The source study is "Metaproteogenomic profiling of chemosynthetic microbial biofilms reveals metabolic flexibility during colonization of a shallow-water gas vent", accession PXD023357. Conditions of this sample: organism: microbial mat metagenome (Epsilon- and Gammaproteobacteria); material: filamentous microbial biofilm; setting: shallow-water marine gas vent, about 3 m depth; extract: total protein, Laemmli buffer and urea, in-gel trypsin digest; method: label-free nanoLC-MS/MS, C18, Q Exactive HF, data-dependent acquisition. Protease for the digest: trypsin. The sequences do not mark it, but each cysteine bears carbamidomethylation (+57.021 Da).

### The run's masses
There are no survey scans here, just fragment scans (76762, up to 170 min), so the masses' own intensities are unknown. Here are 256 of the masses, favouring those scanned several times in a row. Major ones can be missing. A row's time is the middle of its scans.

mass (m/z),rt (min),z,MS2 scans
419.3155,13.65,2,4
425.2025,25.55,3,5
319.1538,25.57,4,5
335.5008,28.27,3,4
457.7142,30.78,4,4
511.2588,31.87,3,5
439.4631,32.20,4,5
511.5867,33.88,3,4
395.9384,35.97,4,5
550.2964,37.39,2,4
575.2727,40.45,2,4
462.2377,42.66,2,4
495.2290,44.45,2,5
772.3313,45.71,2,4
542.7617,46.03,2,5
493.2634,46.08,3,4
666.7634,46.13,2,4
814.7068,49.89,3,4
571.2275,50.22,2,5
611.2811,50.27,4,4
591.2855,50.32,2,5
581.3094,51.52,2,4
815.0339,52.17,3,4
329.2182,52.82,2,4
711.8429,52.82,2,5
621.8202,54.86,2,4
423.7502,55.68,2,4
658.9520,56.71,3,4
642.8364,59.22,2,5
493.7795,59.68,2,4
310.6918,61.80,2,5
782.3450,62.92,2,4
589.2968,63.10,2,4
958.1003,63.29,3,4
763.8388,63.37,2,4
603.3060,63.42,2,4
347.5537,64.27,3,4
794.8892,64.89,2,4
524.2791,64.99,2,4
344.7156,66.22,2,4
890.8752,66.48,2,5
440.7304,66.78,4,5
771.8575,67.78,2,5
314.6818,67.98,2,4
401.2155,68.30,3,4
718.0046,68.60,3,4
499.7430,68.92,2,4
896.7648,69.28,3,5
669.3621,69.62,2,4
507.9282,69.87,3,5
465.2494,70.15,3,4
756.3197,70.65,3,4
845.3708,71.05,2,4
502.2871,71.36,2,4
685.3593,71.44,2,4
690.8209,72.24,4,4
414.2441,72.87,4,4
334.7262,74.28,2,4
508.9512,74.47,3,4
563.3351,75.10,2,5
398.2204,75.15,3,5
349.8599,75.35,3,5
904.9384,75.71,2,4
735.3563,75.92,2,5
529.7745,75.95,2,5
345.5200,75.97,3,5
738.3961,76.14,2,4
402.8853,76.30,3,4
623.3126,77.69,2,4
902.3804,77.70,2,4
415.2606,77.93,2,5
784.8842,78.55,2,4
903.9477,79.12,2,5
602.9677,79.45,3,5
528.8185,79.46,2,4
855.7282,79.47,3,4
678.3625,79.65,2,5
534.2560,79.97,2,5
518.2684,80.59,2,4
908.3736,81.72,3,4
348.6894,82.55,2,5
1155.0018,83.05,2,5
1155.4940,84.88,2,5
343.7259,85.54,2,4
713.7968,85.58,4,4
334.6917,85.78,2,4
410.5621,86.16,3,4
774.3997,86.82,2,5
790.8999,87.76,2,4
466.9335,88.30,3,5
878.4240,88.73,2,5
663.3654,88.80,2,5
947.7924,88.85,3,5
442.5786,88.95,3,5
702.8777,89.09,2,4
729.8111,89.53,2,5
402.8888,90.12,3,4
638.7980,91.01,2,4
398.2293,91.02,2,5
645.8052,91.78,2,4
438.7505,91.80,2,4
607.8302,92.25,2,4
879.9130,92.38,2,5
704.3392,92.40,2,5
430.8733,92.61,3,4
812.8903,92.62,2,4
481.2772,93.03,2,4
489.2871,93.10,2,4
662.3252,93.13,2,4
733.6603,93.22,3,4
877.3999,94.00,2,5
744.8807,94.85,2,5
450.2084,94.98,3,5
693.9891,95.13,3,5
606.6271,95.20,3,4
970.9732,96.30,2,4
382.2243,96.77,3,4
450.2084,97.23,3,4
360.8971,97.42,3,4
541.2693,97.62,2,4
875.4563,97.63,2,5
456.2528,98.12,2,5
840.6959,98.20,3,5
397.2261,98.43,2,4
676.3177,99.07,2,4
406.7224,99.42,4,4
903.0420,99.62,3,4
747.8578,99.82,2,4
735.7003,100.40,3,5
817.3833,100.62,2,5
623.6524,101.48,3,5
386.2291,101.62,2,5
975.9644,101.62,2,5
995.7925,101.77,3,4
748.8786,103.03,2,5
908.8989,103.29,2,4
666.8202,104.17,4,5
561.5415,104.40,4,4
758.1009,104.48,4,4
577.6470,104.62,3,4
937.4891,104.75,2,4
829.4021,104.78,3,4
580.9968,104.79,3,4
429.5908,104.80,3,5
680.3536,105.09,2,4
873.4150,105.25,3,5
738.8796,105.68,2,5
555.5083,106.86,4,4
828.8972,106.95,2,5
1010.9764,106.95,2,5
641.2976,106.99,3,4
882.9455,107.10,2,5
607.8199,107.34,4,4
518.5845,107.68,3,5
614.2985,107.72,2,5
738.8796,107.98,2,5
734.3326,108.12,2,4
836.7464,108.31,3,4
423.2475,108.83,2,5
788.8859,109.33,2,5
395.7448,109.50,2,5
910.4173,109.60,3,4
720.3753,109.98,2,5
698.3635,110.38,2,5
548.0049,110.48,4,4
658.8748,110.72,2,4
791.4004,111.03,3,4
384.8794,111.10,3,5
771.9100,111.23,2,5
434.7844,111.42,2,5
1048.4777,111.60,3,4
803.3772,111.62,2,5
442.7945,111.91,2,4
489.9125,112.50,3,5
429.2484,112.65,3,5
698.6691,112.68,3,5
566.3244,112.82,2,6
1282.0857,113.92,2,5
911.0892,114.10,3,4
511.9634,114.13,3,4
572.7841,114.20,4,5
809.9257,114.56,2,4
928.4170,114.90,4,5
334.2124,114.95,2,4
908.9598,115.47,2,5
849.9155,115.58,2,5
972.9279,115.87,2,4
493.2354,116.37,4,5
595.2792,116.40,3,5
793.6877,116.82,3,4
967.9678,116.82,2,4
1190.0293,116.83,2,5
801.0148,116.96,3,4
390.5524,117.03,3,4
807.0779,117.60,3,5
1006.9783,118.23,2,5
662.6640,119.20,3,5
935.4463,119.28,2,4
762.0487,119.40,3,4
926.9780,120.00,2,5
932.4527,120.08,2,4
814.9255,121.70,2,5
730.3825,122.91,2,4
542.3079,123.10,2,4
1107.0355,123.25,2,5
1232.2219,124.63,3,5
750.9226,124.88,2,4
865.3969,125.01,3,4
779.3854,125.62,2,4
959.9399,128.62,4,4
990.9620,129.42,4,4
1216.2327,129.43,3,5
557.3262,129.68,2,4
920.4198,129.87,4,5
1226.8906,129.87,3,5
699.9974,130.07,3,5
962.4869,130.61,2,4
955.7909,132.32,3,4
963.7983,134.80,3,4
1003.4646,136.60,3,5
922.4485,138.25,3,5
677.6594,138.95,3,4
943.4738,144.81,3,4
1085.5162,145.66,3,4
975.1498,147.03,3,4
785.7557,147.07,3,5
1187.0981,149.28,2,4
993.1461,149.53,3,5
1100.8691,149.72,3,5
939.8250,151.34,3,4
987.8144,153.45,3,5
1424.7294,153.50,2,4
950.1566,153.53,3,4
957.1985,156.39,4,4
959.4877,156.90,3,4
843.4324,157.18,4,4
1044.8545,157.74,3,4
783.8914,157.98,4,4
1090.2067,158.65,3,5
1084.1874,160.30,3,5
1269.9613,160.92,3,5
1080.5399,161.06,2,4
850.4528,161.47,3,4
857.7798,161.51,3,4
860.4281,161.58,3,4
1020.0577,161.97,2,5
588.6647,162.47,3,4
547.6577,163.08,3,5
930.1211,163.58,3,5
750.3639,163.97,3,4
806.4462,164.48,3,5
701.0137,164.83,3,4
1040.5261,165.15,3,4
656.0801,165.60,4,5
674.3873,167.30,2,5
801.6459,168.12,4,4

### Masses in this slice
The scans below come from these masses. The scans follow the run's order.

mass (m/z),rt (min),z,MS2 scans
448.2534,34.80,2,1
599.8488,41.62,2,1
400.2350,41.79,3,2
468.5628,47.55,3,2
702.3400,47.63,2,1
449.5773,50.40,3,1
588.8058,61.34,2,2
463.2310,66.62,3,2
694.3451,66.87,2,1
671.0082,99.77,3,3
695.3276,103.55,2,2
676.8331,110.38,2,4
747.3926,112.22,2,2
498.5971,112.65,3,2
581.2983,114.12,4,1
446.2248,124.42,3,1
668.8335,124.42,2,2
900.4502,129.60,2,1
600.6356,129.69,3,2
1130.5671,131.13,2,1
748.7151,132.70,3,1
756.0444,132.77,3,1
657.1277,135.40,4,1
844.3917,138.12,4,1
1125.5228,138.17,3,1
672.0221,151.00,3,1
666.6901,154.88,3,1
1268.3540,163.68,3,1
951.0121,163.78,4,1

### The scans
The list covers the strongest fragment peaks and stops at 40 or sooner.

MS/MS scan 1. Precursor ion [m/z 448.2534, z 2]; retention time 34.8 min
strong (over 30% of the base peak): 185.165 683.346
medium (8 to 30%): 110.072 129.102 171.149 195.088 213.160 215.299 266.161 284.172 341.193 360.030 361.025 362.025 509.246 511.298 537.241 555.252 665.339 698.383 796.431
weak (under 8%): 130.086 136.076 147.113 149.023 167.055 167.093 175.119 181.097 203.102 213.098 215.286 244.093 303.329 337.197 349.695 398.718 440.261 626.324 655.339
Peak labels: y1 +K = 147.113, y2 +H = 284.172, y3 +G = 341.193, y4 +V = 440.261, y5 +A = 511.298, y6 +D = 626.324, y7 +G = 683.346, y8 +I = 796.431, y8^2 = 398.718, b2 +VI = 213.160, y1-H2O = 129.102, y1-NH3 = 130.086, y2-H2O = 266.161, y7-H2O = 665.339, a2 = 185.165, int GH-CO = 167.093, int GH = 195.088, int GDA = 244.093, imm H = 110.072
Leading candidate: VIGDAVGHK
Assignment confidence: high, 99%

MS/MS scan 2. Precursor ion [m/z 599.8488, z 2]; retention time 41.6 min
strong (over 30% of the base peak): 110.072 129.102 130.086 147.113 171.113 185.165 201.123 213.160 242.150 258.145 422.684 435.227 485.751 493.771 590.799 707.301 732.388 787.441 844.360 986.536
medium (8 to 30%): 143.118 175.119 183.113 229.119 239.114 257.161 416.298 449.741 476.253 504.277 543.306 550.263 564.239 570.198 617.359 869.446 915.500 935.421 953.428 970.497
Peak labels: y1 +R = 175.119, y3 +KI = 416.298, y7 = 787.441, y8 +Q = 915.500, y9 +A = 986.536, y9^2 = 493.771, y10^2 +V = 543.306, b2 +IV = 213.160, y8-NH3^2 = 449.741, b10-NH3^2 = 504.277, a2 = 185.165
Leading candidate: IVAQGQADKIR
Assignment confidence: high, 99%

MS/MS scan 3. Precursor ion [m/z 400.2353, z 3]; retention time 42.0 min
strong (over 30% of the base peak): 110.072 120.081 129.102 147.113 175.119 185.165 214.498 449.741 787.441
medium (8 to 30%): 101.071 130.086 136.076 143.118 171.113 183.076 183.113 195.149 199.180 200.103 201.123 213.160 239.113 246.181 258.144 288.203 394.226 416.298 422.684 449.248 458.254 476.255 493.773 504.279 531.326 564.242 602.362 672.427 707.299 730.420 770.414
Same neutral mass as scan 2, at another charge and at about the same time. The peaks in common include scan 2's b2, y1, y3, y7 and y9^2.
Peak labels: y1 +R = 175.119, y2 +I = 288.203, y3 +K = 416.298, y4 +D = 531.326, y5 +A = 602.362, y6 +Q = 730.420, y7 +G = 787.441, y7^2 = 394.226, y8^2 +Q = 458.254, y9^2 +A = 493.773, b2 +IV = 213.160, y7-NH3 = 770.414, y8-H2O^2 = 449.248, y8-NH3^2 = 449.741, b2-H2O = 195.149, b10-NH3^2 = 504.279, a2 = 185.165, int VA-CO = 143.118, int VA = 171.113, int AQ = 200.103, imm Q = 101.071
Leading candidate: IVAQGQADKIR
Assignment confidence: high, 99%

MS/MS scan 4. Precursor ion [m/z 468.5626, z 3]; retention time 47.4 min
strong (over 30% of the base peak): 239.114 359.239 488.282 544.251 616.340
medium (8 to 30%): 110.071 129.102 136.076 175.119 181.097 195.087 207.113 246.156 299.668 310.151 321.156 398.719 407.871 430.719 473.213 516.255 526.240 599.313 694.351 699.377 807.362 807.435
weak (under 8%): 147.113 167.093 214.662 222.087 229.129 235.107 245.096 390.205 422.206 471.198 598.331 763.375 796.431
Peak labels: y1 +R = 175.119, y2 +A = 246.156, y3 +I = 359.239, y4 +E = 488.282, y5 +Q = 616.340, y6 +M(ox) = 763.375, y7^2 +P = 430.719, b2 +TH = 239.114, b3 +A = 310.151, b4 +Y = 473.213, b5 +A = 544.251, b6^2 +P = 321.156, y2-NH3 = 229.129, y5-H2O = 598.331, y5-NH3 = 599.313, y5-H2O^2 = 299.668, y6-CH4SO = 699.377, y7-CH4SO = 796.431, y7-CH4SO^2 = 398.719, y7-NH3^2 = 422.206, b5-H2O = 526.240, a5 = 516.255, int AY-CO = 207.113, int AY = 235.107, int PM(ox) = 245.096, imm H = 110.071, imm Y = 136.076
Leading candidate: THAYAPM(ox)QEIAR
Assignment confidence: high, 99%

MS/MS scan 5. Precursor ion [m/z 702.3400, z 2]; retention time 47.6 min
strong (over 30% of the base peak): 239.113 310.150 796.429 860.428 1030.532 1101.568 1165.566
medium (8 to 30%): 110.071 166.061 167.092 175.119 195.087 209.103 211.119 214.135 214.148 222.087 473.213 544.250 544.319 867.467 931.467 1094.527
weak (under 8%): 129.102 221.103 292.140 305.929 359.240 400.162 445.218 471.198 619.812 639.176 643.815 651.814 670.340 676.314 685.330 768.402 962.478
Same neutral mass as scan 4, in a different charge state and at about the same time. The peaks in common include that scan's b2, b3, b4, b5, y1 and y3.
Peak labels: y1 +R = 175.119, y3 +IA = 359.240, y7 = 860.428, y8 +A = 931.467, y9 +Y = 1094.527, y10 +A = 1165.566, y11^2 +H = 651.814, b2 +TH = 239.113, b3 +A = 310.150, b4 +Y = 473.213, b5 +A = 544.250, y7-CH4SO = 796.429, y8-CH4SO = 867.467, y9-CH4SO = 1030.532, y10-CH4SO = 1101.568, y11-CH4SO^2 = 619.812, b2-H2O = 221.103, b3-H2O = 292.140, a2 = 211.119, a4 = 445.218, prec-CH4SO^2 = 670.340, int HA = 209.103, imm H = 110.071
Leading candidate: THAYAPM(ox)QEIAR
Assignment confidence: high, 99%

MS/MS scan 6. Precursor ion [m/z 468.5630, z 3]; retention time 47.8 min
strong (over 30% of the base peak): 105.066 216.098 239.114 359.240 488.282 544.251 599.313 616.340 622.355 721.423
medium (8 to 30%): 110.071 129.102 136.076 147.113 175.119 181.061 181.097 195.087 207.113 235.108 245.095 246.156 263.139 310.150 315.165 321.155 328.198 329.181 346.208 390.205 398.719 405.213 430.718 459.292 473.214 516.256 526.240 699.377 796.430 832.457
Same precursor as scan 4 and at about the same time. Shared peaks include that scan's b5, b6^2, y1, y2, y3, y4, y5 and y7^2.
Peak labels: y1 +R = 175.119, y2 +A = 246.156, y3 +I = 359.240, y4 +E = 488.282, y5 +Q = 616.340, y7^2 +PM(ox) = 430.718, b2 +TH = 239.114, b3 +A = 310.150, b4 +Y = 473.214, b5 +A = 544.251, b6^2 +P = 321.155, y5-NH3 = 599.313, y6-CH4SO = 699.377, y7-CH4SO = 796.430, y7-CH4SO^2 = 398.719, b5-H2O = 526.240, a5 = 516.256, int AY-CO = 207.113, int AY = 235.108, int PM(ox) = 245.095, imm H = 110.071, imm Y = 136.076
Leading candidate: THAYAPM(ox)QEIAR
Assignment confidence: high, 99%

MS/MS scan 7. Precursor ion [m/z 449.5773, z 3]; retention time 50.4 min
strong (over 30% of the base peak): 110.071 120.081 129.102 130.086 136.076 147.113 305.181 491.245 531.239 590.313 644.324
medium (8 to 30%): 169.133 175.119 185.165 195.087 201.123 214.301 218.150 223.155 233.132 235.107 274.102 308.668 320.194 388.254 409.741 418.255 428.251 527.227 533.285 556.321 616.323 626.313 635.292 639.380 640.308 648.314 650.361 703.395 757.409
Peak labels: y1 +K = 147.113, y2 +A = 218.150, y3 +S = 305.181, y5 +GE = 491.245, y6 +V = 590.313, y7 +L = 703.395, b5 = 531.239, b6 +I = 644.324, b7 +L = 757.409, y1-H2O = 129.102, y1-NH3 = 130.086, y2-NH3 = 201.123, b6-H2O = 626.313, int GES = 274.102, int KGEI = 428.251
Leading candidate: TDKGEILVGESAK
Assignment confidence: high, 99%

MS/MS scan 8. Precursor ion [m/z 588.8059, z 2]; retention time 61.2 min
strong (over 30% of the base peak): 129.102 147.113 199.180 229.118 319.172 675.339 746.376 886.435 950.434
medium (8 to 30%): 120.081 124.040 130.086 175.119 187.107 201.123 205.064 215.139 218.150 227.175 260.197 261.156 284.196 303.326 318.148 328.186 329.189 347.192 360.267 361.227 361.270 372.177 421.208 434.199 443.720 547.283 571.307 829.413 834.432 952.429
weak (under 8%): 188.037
Peak labels: y1 +R = 175.119, y3 +GS = 319.172, y4 +D = 434.199, y5 +L = 547.283, y7 +GA = 675.339, y8 +A = 746.376, y10 +GM(ox) = 950.434, b2 +II = 227.175, b3 +G = 284.196, y9-CH4SO = 829.413, y10-CH4SO = 886.435, a2 = 199.180, int IGM(ox) = 318.148
Leading candidate: IIGM(ox)AGALDGSR
Assignment confidence: high, 99%

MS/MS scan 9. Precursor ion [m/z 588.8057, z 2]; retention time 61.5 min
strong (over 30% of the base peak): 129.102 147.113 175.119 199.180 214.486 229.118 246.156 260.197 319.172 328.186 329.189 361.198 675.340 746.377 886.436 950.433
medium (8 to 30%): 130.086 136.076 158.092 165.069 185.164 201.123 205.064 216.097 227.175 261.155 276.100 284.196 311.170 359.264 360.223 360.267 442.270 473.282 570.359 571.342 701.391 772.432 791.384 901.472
Same precursor as scan 8 and at about the same time. Recurring here: scan 8's b2, b3, y1, y3, y7, y8 and y10.
Peak labels: y1 +R = 175.119, y3 +GS = 319.172, y7 = 675.340, y8 +A = 746.377, y10 +GM(ox) = 950.433, b2 +II = 227.175, b3 +G = 284.196, y1-NH3 = 158.092, y10-CH4SO = 886.436, a2 = 199.180, int GM(ox)A = 276.100
Leading candidate: IIGM(ox)AGALDGSR
Assignment confidence: high, 99%

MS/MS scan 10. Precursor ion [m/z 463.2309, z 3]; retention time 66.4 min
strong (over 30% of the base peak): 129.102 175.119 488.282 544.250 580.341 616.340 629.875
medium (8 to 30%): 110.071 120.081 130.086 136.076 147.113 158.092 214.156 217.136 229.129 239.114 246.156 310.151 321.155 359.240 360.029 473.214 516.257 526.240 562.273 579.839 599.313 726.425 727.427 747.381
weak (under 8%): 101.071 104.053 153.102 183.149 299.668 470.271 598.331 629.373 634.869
Compared with scan 5, the neutral mass is about 15.99 Da lighter. Recurring here: scan 5's b2, b3, b4, b5, y1 and y3.
Peak labels: y1 +R = 175.119, y2 +A = 246.156, y3 +I = 359.240, y4 +E = 488.282, y5 +Q = 616.340, y6 +M = 747.381, b2 +TH = 239.114, b3 +A = 310.151, b4 +Y = 473.214, b5 +A = 544.250, b6^2 +P = 321.155, y1-NH3 = 158.092, y2-NH3 = 229.129, y4-H2O = 470.271, y5-H2O = 598.331, y5-NH3 = 599.313, y5-H2O^2 = 299.668, b5-H2O = 526.240, a5 = 516.257, imm Q = 101.071, imm M = 104.053, imm H = 110.071, imm Y = 136.076
Leading candidate: THAYAPMQEIAR
Assignment confidence: high, 99%

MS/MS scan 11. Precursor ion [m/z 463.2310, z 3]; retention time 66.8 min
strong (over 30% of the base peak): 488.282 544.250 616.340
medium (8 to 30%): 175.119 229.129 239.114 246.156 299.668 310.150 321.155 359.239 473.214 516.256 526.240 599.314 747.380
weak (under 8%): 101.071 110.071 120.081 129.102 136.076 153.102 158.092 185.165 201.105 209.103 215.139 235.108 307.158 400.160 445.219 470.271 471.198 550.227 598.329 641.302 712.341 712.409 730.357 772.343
The same precursor as scan 10 and at about the same time. Recurring here: that scan's b5, b6^2, y1, y2, y3, y4, y5 and y6.
Peak labels: y1 +R = 175.119, y2 +A = 246.156, y3 +I = 359.239, y4 +E = 488.282, y5 +Q = 616.340, y6 +M = 747.380, b2 +TH = 239.114, b3 +A = 310.150, b4 +Y = 473.214, b5 +A = 544.250, b6 +P = 641.302, b6^2 = 321.155, b7 +M = 772.343, y1-NH3 = 158.092, y2-NH3 = 229.129, y4-H2O = 470.271, y5-H2O = 598.329, y5-NH3 = 599.314, y5-H2O^2 = 299.668, y6-NH3 = 730.357, b5-H2O = 526.240, a4 = 445.219, a5 = 516.256, int HA = 209.103, int AY = 235.108, imm Q = 101.071, imm H = 110.071, imm Y = 136.076
Leading candidate: THAYAPMQEIAR
Assignment confidence: high, 99%

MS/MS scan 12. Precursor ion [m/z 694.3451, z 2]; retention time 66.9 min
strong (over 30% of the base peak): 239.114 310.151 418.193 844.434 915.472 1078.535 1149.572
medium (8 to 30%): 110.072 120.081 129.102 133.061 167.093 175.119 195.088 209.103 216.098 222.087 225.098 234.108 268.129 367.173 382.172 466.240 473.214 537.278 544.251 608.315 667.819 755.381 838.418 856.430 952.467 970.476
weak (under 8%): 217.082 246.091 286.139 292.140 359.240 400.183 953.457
The same neutral mass as scan 11, at another charge and at about the same time. Recurring here: scan 11's b2, b3, b4, b5, y1 and y3.
Peak labels: y1 +R = 175.119, y3 +IA = 359.240, y7 = 844.434, y8 +A = 915.472, y9 +Y = 1078.535, y10 +A = 1149.572, b2 +TH = 239.114, b3 +A = 310.151, b4 +Y = 473.214, b5 +A = 544.251, b3-H2O = 292.140, int HA = 209.103, imm H = 110.072
Leading candidate: THAYAPMQEIAR
Assignment confidence: high, 99%

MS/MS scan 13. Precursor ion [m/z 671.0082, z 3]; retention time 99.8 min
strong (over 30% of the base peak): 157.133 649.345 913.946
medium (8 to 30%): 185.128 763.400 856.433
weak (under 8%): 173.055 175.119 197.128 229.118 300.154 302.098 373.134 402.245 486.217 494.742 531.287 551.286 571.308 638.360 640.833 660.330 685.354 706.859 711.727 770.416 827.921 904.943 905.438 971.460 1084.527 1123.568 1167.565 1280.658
Peak labels: y1 +R = 175.119, y3 +VQ = 402.245, y4 +E = 531.287, y5 +E = 660.330, y8^2 +GRD = 494.742, y9^2 +I = 551.286, y11^2 +PV = 649.345, y12^2 +D = 706.859, y13^2 +L = 763.400, y14^2 +E = 827.921, y15^2 +G = 856.433, y16^2 +D = 913.946, b2 +AI = 185.128, b3 +D = 300.154, b5 +GE = 486.217, y8-NH3 = 971.460, y9-NH3 = 1084.527, y11-NH3 = 1280.658, y11-NH3^2 = 640.833, y16-H2O^2 = 904.943, y16-NH3^2 = 905.438, a2 = 157.133, int DG = 173.055, int PV = 197.128, int ID = 229.118, int DGE = 302.098, int PVIGRD = 638.360
Leading candidate: AIDGELDPVIGRDEEVQR
Assignment confidence: high, 99%

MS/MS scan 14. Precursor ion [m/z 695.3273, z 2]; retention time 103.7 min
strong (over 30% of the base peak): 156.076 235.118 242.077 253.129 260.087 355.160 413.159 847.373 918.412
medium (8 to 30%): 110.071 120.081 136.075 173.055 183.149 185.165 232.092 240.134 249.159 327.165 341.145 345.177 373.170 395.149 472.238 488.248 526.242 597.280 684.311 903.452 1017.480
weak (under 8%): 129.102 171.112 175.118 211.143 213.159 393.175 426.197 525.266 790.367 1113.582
Peak labels: y1 +H = 156.076, y2 +P = 253.129, y3 +C = 413.159, y4 +I = 526.242, y5 +A = 597.280, y6 +S = 684.311, y7 +Y = 847.373, y8 +A = 918.412, y9 +V = 1017.480, b2 +DG = 173.055, b3 +S = 260.087, b4 +I = 373.170, b5 +V = 472.238, y2-H2O = 235.118, y3-H2O = 395.149, b3-H2O = 242.077, b4-H2O = 355.160, b6-H2O = 525.266, a3 = 232.092, a4 = 345.177, int VA = 171.112, int IV-CO = 185.165, int IV = 213.159, int AYSA = 393.175, imm H = 110.071, imm Y = 136.075
Leading candidate: DGSIVAYSAICPH
Assignment confidence: high, 99%

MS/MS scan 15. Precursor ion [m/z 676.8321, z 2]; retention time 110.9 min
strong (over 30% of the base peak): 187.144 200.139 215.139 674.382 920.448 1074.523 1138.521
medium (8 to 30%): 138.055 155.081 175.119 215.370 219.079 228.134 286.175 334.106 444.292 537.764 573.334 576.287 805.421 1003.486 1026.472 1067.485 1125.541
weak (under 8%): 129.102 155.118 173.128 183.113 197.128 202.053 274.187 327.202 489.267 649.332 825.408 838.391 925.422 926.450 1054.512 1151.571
Peak labels: y1 +R = 175.119, y2 +V = 274.187, y4 +GL = 444.292, y6 +SE(me) = 674.382, y7 +M = 805.421, y8 +D = 920.448, y9 +M(ox) = 1067.485, y10 +A = 1138.521, b2 +TI = 215.139, b3 +A = 286.175, y9-CH4SO = 1003.486, y10-CH4SO = 1074.523, b2-H2O = 197.128, a2 = 187.144, int AM(ox) = 219.079, int AM(ox)D = 334.106
Leading candidate: TIAM(ox)DMSE(me)GLVR
Assignment confidence: low, 60%

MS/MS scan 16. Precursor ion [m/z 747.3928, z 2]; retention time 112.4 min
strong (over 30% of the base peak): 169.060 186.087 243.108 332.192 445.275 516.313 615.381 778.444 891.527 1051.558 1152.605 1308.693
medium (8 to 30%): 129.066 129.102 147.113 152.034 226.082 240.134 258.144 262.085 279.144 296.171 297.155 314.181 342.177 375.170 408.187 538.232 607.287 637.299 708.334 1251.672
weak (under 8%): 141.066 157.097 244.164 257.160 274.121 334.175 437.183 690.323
Peak labels: y1 +K = 147.113, y3 +GQ = 332.192, y4 +I = 445.275, y5 +A = 516.313, y6 +V = 615.381, y7 +Y = 778.444, y8 +I = 891.527, y9 +C = 1051.558, y10 +T = 1152.605, y11 +V = 1251.672, y12 +G = 1308.693, b2 +GQ = 186.087, b3 +G = 243.108, b4 +V = 342.177, y1-H2O = 129.102, y2-H2O = 257.160, y2-NH3 = 258.144, y3-H2O = 314.181, b2-NH3 = 169.060, b3-NH3 = 226.082, int GV = 157.097, int TC = 262.085, int CI = 274.121, int YVA = 334.175, int TCI = 375.170, int CIY = 437.183, int TCIY = 538.232
Leading candidate: GQGVTCIYVAIGQK
Assignment confidence: high, 99%

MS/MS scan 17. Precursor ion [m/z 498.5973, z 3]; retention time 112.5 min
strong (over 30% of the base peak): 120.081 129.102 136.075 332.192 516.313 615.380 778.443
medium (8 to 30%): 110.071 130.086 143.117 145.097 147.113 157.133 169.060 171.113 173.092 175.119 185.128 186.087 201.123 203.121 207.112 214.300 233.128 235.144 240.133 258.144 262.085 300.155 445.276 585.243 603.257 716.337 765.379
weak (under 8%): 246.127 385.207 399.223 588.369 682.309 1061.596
The same neutral mass as scan 16, in a different charge state and at about the same time. Recurring here: that scan's b2, y1, y3, y4, y5, y6 and y7.
Peak labels: y1 +K = 147.113, y3 +GQ = 332.192, y4 +I = 445.276, y5 +A = 516.313, y6 +V = 615.380, y7 +Y = 778.443, b2 +GQ = 186.087, b6 = 603.257, b7 +I = 716.337, y1-H2O = 129.102, y1-NH3 = 130.086, y2-NH3 = 258.144, b2-NH3 = 169.060, b6-H2O = 585.243, int VA-CO = 143.117, int AI-CO = 157.133, int VA = 171.113, int AI = 185.128, int VT = 201.123, int TC = 262.085, imm Y = 136.075
Leading candidate: GQGVTCIYVAIGQK
Assignment confidence: high, 99%

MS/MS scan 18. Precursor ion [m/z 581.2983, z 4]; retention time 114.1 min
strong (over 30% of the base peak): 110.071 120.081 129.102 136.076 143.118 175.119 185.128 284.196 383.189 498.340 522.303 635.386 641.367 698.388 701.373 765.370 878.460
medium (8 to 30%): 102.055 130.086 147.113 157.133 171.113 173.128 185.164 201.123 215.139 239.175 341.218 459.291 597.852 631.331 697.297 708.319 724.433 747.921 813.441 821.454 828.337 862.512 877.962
Peak labels: y1 +R = 175.119, y4 +PLI = 498.340, y6 +PE = 724.433, y10^2 = 597.852, y11^2 +S = 641.367, y12^2 +N = 698.388, y13^2 +V = 747.921, y14^2 +M = 813.441, y15^2 +E = 877.962, y16^3 +H = 631.331, b2 +GI = 171.113, b6 = 697.297, b7 +M = 828.337, a2 = 143.118, imm E = 102.055, imm H = 110.071, y15^2 isotope = 878.460
Leading candidate: GIMEHEMVNSSNRIPEPLIR
Assignment confidence: high, 99%

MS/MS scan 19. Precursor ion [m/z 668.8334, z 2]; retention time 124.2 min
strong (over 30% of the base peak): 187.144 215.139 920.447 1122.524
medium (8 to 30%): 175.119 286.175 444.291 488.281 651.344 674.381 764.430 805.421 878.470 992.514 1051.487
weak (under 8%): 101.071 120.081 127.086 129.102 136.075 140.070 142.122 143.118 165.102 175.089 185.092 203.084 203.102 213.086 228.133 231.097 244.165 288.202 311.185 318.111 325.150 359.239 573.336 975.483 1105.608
Peak labels: y1 +R = 175.119, y4 +GLV = 444.291, y6 +SE(me) = 674.381, y7 +M = 805.421, y8 +D = 920.447, y9 +M = 1051.487, y10 +A = 1122.524, b2 +TI = 215.139, b3 +A = 286.175, a2 = 187.144, int AM-CO = 175.089, int AM = 203.084, int SE(me)-CO = 203.102, int SE(me)-H2O = 213.086, int SE(me) = 231.097, int AMD = 318.111
Leading candidate: TIAMDMSE(me)GLVR
Assignment confidence: low, 55%

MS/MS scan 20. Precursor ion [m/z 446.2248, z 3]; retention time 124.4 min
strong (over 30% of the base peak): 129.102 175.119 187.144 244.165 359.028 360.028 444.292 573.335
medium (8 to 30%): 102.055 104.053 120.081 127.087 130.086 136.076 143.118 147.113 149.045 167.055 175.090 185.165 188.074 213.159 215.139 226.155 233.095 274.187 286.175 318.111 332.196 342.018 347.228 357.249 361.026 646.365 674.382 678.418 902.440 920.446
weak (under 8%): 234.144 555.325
Peak labels: y1 +R = 175.119, y2 +V = 274.187, y4 +GL = 444.292, y5 +E = 573.335, y8 +D(me)MS = 920.446, b2 +TI = 215.139, b3 +A = 286.175, y5-H2O = 555.325, y8-H2O = 902.440, a2 = 187.144, imm E = 102.055, imm M = 104.053
Leading candidate: TIAMD(me)MSEGLVR
Assignment confidence: low, 55%

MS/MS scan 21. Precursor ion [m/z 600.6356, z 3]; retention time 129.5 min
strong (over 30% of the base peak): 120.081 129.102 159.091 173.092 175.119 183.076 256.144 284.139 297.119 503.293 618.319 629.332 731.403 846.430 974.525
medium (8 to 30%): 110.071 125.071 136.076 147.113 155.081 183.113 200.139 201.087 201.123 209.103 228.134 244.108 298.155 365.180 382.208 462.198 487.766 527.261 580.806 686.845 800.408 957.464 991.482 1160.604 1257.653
Peak labels: y1 +R = 175.119, y4 +NTL = 503.293, y5 +D = 618.319, y6 +I = 731.403, y7 +D = 846.430, y8 +K = 974.525, y8^2 = 487.766, y9 +W = 1160.604, y9^2 = 580.806, y10 +P = 1257.653, y10^2 = 629.332, y11^2 +D = 686.845, y13^2 +NL = 800.408, b2 +EA = 201.087, b2-H2O = 183.076, b3-H2O = 297.119, a2 = 173.092, int NL-CO = 200.139, int NL = 228.134, int PW-CO = 256.144, int PW = 284.139, int DPWK = 527.261, imm W = 159.091
Leading candidate: EANLDPWKDIDNTLR
Assignment confidence: high, 99%

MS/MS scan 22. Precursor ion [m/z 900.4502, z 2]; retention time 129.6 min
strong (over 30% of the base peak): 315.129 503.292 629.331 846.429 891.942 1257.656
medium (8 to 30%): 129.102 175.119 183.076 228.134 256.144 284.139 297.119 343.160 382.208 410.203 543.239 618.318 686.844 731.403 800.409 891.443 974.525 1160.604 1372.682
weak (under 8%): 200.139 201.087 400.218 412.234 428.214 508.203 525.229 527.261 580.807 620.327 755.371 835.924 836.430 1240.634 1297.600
The same neutral mass as scan 21, at another charge and at about the same time. Shared peaks include scan 21's y7, y8, y9, y9^2, y10, y10^2, y11^2 and y13^2.
Peak labels: y1 +R = 175.119, y4 +NTL = 503.292, y5 +D = 618.318, y6 +I = 731.403, y7 +D = 846.429, y8 +K = 974.525, y9 +W = 1160.604, y9^2 = 580.807, y10 +P = 1257.656, y10^2 = 629.331, y11 +D = 1372.682, y11^2 = 686.844, y13^2 +NL = 800.409, y14^2 +A = 835.924, b2 +EA = 201.087, b3 +N = 315.129, b4 +L = 428.214, b5 +D = 543.239, b11 = 1297.600, y10-NH3 = 1240.634, y10-H2O^2 = 620.327, b2-H2O = 183.076, b3-H2O = 297.119, b4-H2O = 410.203, b5-H2O = 525.229, a4 = 400.218, prec-H2O^2 = 891.443, prec-NH3^2 = 891.942, int NL-CO = 200.139, int NL = 228.134, int PW-CO = 256.144, int PW = 284.139, int NLD = 343.160, int PWK = 412.234, int DPWK = 527.261, int PWKDID = 755.371, y14^2 isotope = 836.430
Leading candidate: EANLDPWKDIDNTLR
Assignment confidence: high, 99%

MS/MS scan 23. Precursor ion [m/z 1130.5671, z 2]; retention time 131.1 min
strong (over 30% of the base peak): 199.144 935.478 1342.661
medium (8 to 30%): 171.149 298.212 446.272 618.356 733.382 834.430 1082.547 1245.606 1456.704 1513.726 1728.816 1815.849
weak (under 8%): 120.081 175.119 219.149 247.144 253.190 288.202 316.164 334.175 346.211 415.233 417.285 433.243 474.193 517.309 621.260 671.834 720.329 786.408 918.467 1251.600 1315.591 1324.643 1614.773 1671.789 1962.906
Peak labels: -
Leading candidate: unidentified

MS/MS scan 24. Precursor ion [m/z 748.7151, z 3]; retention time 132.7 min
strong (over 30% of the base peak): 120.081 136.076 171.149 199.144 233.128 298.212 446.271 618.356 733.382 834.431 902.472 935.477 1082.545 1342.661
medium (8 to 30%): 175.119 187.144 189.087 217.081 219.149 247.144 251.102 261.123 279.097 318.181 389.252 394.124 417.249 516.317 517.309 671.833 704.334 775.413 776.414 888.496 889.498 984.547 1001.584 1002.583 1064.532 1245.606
Peak labels: y1 +R = 175.119, y3 +TL = 389.252, y4 +G = 446.271, y5 +A = 517.309, y6 +T = 618.356, y7 +D = 733.382, y8 +T = 834.431, y9 +T = 935.477, y10 +F = 1082.545, y11 +Y = 1245.606, y12 +P = 1342.661, y12^2 = 671.833, b2 +VV = 199.144, b3 +V = 298.212, b5 +FA = 516.317, b10 = 902.472, y10-H2O = 1064.532, a2 = 171.149, int TD-CO = 189.087, int TD = 217.081, int VF-CO = 219.149, int PY-CO = 233.128, int VF = 247.144, int PY = 261.123, int VFA = 318.181, int VVFA = 417.249, imm F = 120.081, imm Y = 136.076
Leading candidate: VVVFAGGTGNPYFTTDTAGTLR
Assignment confidence: high, 99%

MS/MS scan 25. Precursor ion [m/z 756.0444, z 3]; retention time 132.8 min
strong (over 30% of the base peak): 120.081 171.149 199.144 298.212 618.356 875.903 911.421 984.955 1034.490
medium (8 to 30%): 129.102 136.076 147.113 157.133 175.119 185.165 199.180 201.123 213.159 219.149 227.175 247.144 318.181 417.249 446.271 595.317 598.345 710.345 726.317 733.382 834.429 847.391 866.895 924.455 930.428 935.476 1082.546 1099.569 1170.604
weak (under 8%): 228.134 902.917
Peak labels: -
Leading candidate: none found

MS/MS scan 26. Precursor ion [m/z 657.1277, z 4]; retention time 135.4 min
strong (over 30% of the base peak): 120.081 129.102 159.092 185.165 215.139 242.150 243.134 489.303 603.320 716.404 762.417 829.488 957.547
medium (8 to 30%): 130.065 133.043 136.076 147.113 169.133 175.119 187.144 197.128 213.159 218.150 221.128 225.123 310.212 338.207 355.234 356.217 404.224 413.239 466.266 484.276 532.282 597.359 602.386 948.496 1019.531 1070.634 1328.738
Peak labels: y1 +K = 147.113, y2 +A = 218.150, y5 +GTI = 489.303, y6 +I = 602.386, y7 +C = 762.417, y8 +W = 948.496, y9 +A = 1019.531, y12 +PVI = 1328.738, b2 +VI = 213.159, b4 +EA = 413.239, y1-H2O = 129.102, a2 = 185.165, int PVI = 310.212, imm C(cam) = 133.043, imm W = 159.092
Leading candidate: VIEAIKN(deam)GQITKPVIAWCIGTIAK via the M+1 peak
Assignment confidence: fairly high, 85%

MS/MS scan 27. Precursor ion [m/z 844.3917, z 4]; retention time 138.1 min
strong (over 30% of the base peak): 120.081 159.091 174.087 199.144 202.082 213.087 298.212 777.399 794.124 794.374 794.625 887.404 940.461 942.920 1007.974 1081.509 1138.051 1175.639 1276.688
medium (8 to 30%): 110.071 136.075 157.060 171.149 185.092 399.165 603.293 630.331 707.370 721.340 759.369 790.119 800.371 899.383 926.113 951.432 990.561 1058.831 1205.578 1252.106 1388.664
Peak labels: y6 = 630.331, y7 +F = 777.399, y8 +Y = 940.461, y11 +AGH = 1205.578, y11^2 = 603.293, y15^2 = 800.371, y17^2 +SS = 887.404, y18^2 +Q = 951.432, y19^2 +L = 1007.974, y20^2 +F = 1081.509, y20^3 = 721.340, y21^2 +I = 1138.051, y23^2 +DL = 1252.106, y29^4 = 794.124, b2 +NS = 202.082, y18-NH3^2 = 942.920, a2 = 174.087, int SP = 185.092, int PD = 213.087, int PDW = 399.165, imm H = 110.071, imm F = 120.081, imm Y = 136.075, imm W = 159.091, y29^4 isotope = 794.374, y29^4 2nd isotope = 794.625
Leading candidate: NSPDWSNADLIFLQSSHAADAGHYFQQAAGR
Assignment confidence: fairly high, 90%

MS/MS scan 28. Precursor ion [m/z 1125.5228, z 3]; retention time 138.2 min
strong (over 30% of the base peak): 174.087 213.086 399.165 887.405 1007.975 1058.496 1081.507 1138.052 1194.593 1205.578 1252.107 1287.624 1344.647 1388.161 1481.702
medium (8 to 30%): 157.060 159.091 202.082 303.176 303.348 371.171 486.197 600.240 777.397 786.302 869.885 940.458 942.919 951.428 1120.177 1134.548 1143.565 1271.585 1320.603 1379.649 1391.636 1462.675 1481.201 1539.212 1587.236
The same neutral mass as scan 27, in a different charge state and at about the same time. The peaks in common include scan 27's y8, y11, y17^2, y18^2, y19^2, y20^2, y21^2 and y23^2.
Peak labels: y3 +AGR = 303.176, y7 = 777.397, y8 +Y = 940.458, y10 +GH = 1134.548, y11 +A = 1205.578, y12 +D = 1320.603, y13 +A = 1391.636, y14 +A = 1462.675, y17^2 +SSH = 887.405, y18^2 +Q = 951.428, y19^2 +L = 1007.975, y20^2 +F = 1081.507, y21^2 +I = 1138.052, y22^2 +L = 1194.593, y23^2 +D = 1252.107, y24^2 +A = 1287.624, y25^2 +N = 1344.647, y26^2 +S = 1388.161, y27^2 +W = 1481.201, y29^2 +PD = 1587.236, y29^3 = 1058.496, b2 +NS = 202.082, b5 +PDW = 600.240, y18-NH3^2 = 942.919, y26-NH3^2 = 1379.649, a2 = 174.087, int PD = 213.086, int PDW = 399.165, int SPDW = 486.197, imm W = 159.091, y27^2 isotope = 1481.702
Leading candidate: NSPDWSNADLIFLQSSHAADAGHYFQQAAGR
Assignment confidence: high, 99%

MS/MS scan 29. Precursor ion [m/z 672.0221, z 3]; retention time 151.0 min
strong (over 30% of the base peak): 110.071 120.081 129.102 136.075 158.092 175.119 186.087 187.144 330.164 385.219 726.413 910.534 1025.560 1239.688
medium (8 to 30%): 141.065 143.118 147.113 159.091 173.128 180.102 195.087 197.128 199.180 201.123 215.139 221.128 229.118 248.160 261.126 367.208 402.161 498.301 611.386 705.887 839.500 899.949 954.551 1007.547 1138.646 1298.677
Peak labels: y1 +K = 147.113, y2 +T = 248.160, y3 +H = 385.219, y4 +L = 498.301, y5 +L = 611.386, y6 +D = 726.413, y7 +I = 839.500, y8 +A = 910.534, y9 +D = 1025.560, y10 +I = 1138.646, y11 +T = 1239.688, b2 +NA = 186.087, b4 +TD = 402.161, y1-H2O = 129.102, y3-H2O = 367.208, y9-H2O = 1007.547, a2 = 158.092, int TI-CO = 187.144, int TI-H2O = 197.128, int DI-CO = 201.123, int TI = 215.139, int DI = 229.118, int LM(ox) = 261.126, int TDI = 330.164, imm H = 110.071
Leading candidate: NATDILM(ox)TIDAIDLLHTK
Assignment confidence: high, 99%

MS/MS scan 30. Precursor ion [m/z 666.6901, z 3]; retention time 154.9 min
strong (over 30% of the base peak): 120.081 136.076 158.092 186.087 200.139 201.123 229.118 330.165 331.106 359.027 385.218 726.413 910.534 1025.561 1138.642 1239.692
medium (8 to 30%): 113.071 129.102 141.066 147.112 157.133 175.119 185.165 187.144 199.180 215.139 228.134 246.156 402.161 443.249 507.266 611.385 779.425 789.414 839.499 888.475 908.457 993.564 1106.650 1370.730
Compared with scan 29, the neutral mass is about 16.00 Da lighter. The peaks in common include that scan's y3, y5, y6, y7, y8, y9, y10 and y11.
Peak labels: y1 +K = 147.112, y3 +HT = 385.218, y5 +LL = 611.385, y6 +D = 726.413, y7 +I = 839.499, y8 +A = 910.534, y9 +D = 1025.561, y10 +I = 1138.642, y11 +T = 1239.692, y12 +M = 1370.730, b2 +NA = 186.087, b4 +TD = 402.161, y1-H2O = 129.102, a2 = 158.092, int TI-CO = 187.144, int DI-CO = 201.123, int TI = 215.139, int DI = 229.118, int TDI = 330.165, int TDIL = 443.249
Leading candidate: NATDILMTIDAIDLLHTK
Assignment confidence: high, 99%

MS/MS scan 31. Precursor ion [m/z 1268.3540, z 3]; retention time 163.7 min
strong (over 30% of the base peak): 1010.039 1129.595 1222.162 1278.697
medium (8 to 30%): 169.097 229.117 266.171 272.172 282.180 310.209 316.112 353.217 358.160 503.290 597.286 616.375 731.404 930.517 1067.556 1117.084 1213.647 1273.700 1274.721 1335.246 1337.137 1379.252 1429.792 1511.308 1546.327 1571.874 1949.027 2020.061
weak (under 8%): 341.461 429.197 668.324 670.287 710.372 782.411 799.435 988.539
Peak labels: y5 = 503.290, y6 +I = 616.375, y7 +D = 731.404, y9 +EK = 988.539, y12 +SVV = 1273.700, y14 +GV = 1429.792, y16 +AA = 1571.874, y20^2 = 1010.039, y21^2 +N(deam) = 1067.556, y22^2 +V = 1117.084, y24^2 +PI = 1222.162, y25^2 +L = 1278.697, y26^2 +L = 1335.246, y30^2 = 1546.327, b2 +ID = 229.117, b3 +E = 358.160, b4 +A = 429.197, b6 +PA = 597.286, b7 +L = 710.372, y24-NH3^2 = 1213.647, int AP = 169.097, int PAL = 282.180, int PIV = 310.209, int DEA = 316.112, int APAL = 353.217
Leading candidate: IDEAPALATYSLLPIVN(deam)AFTQAAGVSVVEKDISLAGR via the M+2 peak
Assignment confidence: low, 55%
Alternative assignments: IDEAPALATYSLLPIVNAFTQ(deam)AAGVSVVEKDISLAGR via the M+2 peak (very low, 35%)

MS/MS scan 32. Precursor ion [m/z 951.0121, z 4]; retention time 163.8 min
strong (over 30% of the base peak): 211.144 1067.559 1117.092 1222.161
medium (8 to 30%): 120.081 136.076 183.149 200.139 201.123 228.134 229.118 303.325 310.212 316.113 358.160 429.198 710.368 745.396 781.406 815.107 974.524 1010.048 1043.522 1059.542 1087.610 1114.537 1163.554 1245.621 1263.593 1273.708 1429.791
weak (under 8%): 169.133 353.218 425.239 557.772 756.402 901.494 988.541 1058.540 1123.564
Peak labels: y9 = 988.541, y10 +V = 1087.610, y12 +SV = 1273.708, y12^3 = 425.239, y14 +GV = 1429.791, y19^2 = 974.524, y20^2 +A = 1010.048, y21^2 +N(deam) = 1067.559, y22^2 +V = 1117.092, y24^2 +PI = 1222.161, y24^3 = 815.107, b2 +ID = 229.118, b3 +E = 358.160, b4 +A = 429.198, b7 +PAL = 710.368, b8 +A = 781.406, b12 = 1245.621, y21-H2O^2 = 1058.540, b11-H2O = 1114.537, a2 = 201.123, int LP-CO = 183.149, int LP = 211.144, int AGV = 228.134, int PIV = 310.212, int DEA = 316.113, int APAL = 353.218, imm F = 120.081, imm Y = 136.076
Leading candidate: IDEAPALATYSLLPIVN(deam)AFTQAAGVSVVEKDISLAGR
Assignment confidence: fairly high, 90%

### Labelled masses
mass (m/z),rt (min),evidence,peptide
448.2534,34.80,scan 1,VIGDAVGHK
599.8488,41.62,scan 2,IVAQGQADKIR
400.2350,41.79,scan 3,IVAQGQADKIR
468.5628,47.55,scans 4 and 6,THAYAPM(ox)QEIAR
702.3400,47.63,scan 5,THAYAPM(ox)QEIAR
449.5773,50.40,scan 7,TDKGEILVGESAK
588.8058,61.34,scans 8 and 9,IIGM(ox)AGALDGSR
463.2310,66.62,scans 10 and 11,THAYAPMQEIAR
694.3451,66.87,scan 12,THAYAPMQEIAR
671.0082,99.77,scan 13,AIDGELDPVIGRDEEVQR
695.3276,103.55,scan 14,DGSIVAYSAICPH
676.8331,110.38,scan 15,TIAM(ox)DMSE(me)GLVR (uncertain)
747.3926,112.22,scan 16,GQGVTCIYVAIGQK
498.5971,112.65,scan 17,GQGVTCIYVAIGQK
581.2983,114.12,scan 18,GIMEHEMVNSSNRIPEPLIR
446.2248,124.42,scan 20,TIAMD(me)MSEGLVR (uncertain)
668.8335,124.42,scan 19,TIAMDMSE(me)GLVR (uncertain)
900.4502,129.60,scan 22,EANLDPWKDIDNTLR
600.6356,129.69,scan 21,EANLDPWKDIDNTLR
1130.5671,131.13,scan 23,unknown
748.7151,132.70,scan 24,VVVFAGGTGNPYFTTDTAGTLR
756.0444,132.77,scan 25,unknown
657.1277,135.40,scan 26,VIEAIKN(deam)GQITKPVIAWCIGTIAK via the M+1 peak
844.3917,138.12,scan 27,NSPDWSNADLIFLQSSHAADAGHYFQQAAGR
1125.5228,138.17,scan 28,NSPDWSNADLIFLQSSHAADAGHYFQQAAGR
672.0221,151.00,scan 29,NATDILM(ox)TIDAIDLLHTK
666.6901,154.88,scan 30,NATDILMTIDAIDLLHTK
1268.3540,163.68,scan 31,IDEAPALATYSLLPIVN(deam)AFTQAAGVSVVEKDISLAGR via the M+2 peak (uncertain)
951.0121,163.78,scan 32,IDEAPALATYSLLPIVN(deam)AFTQAAGVSVVEKDISLAGR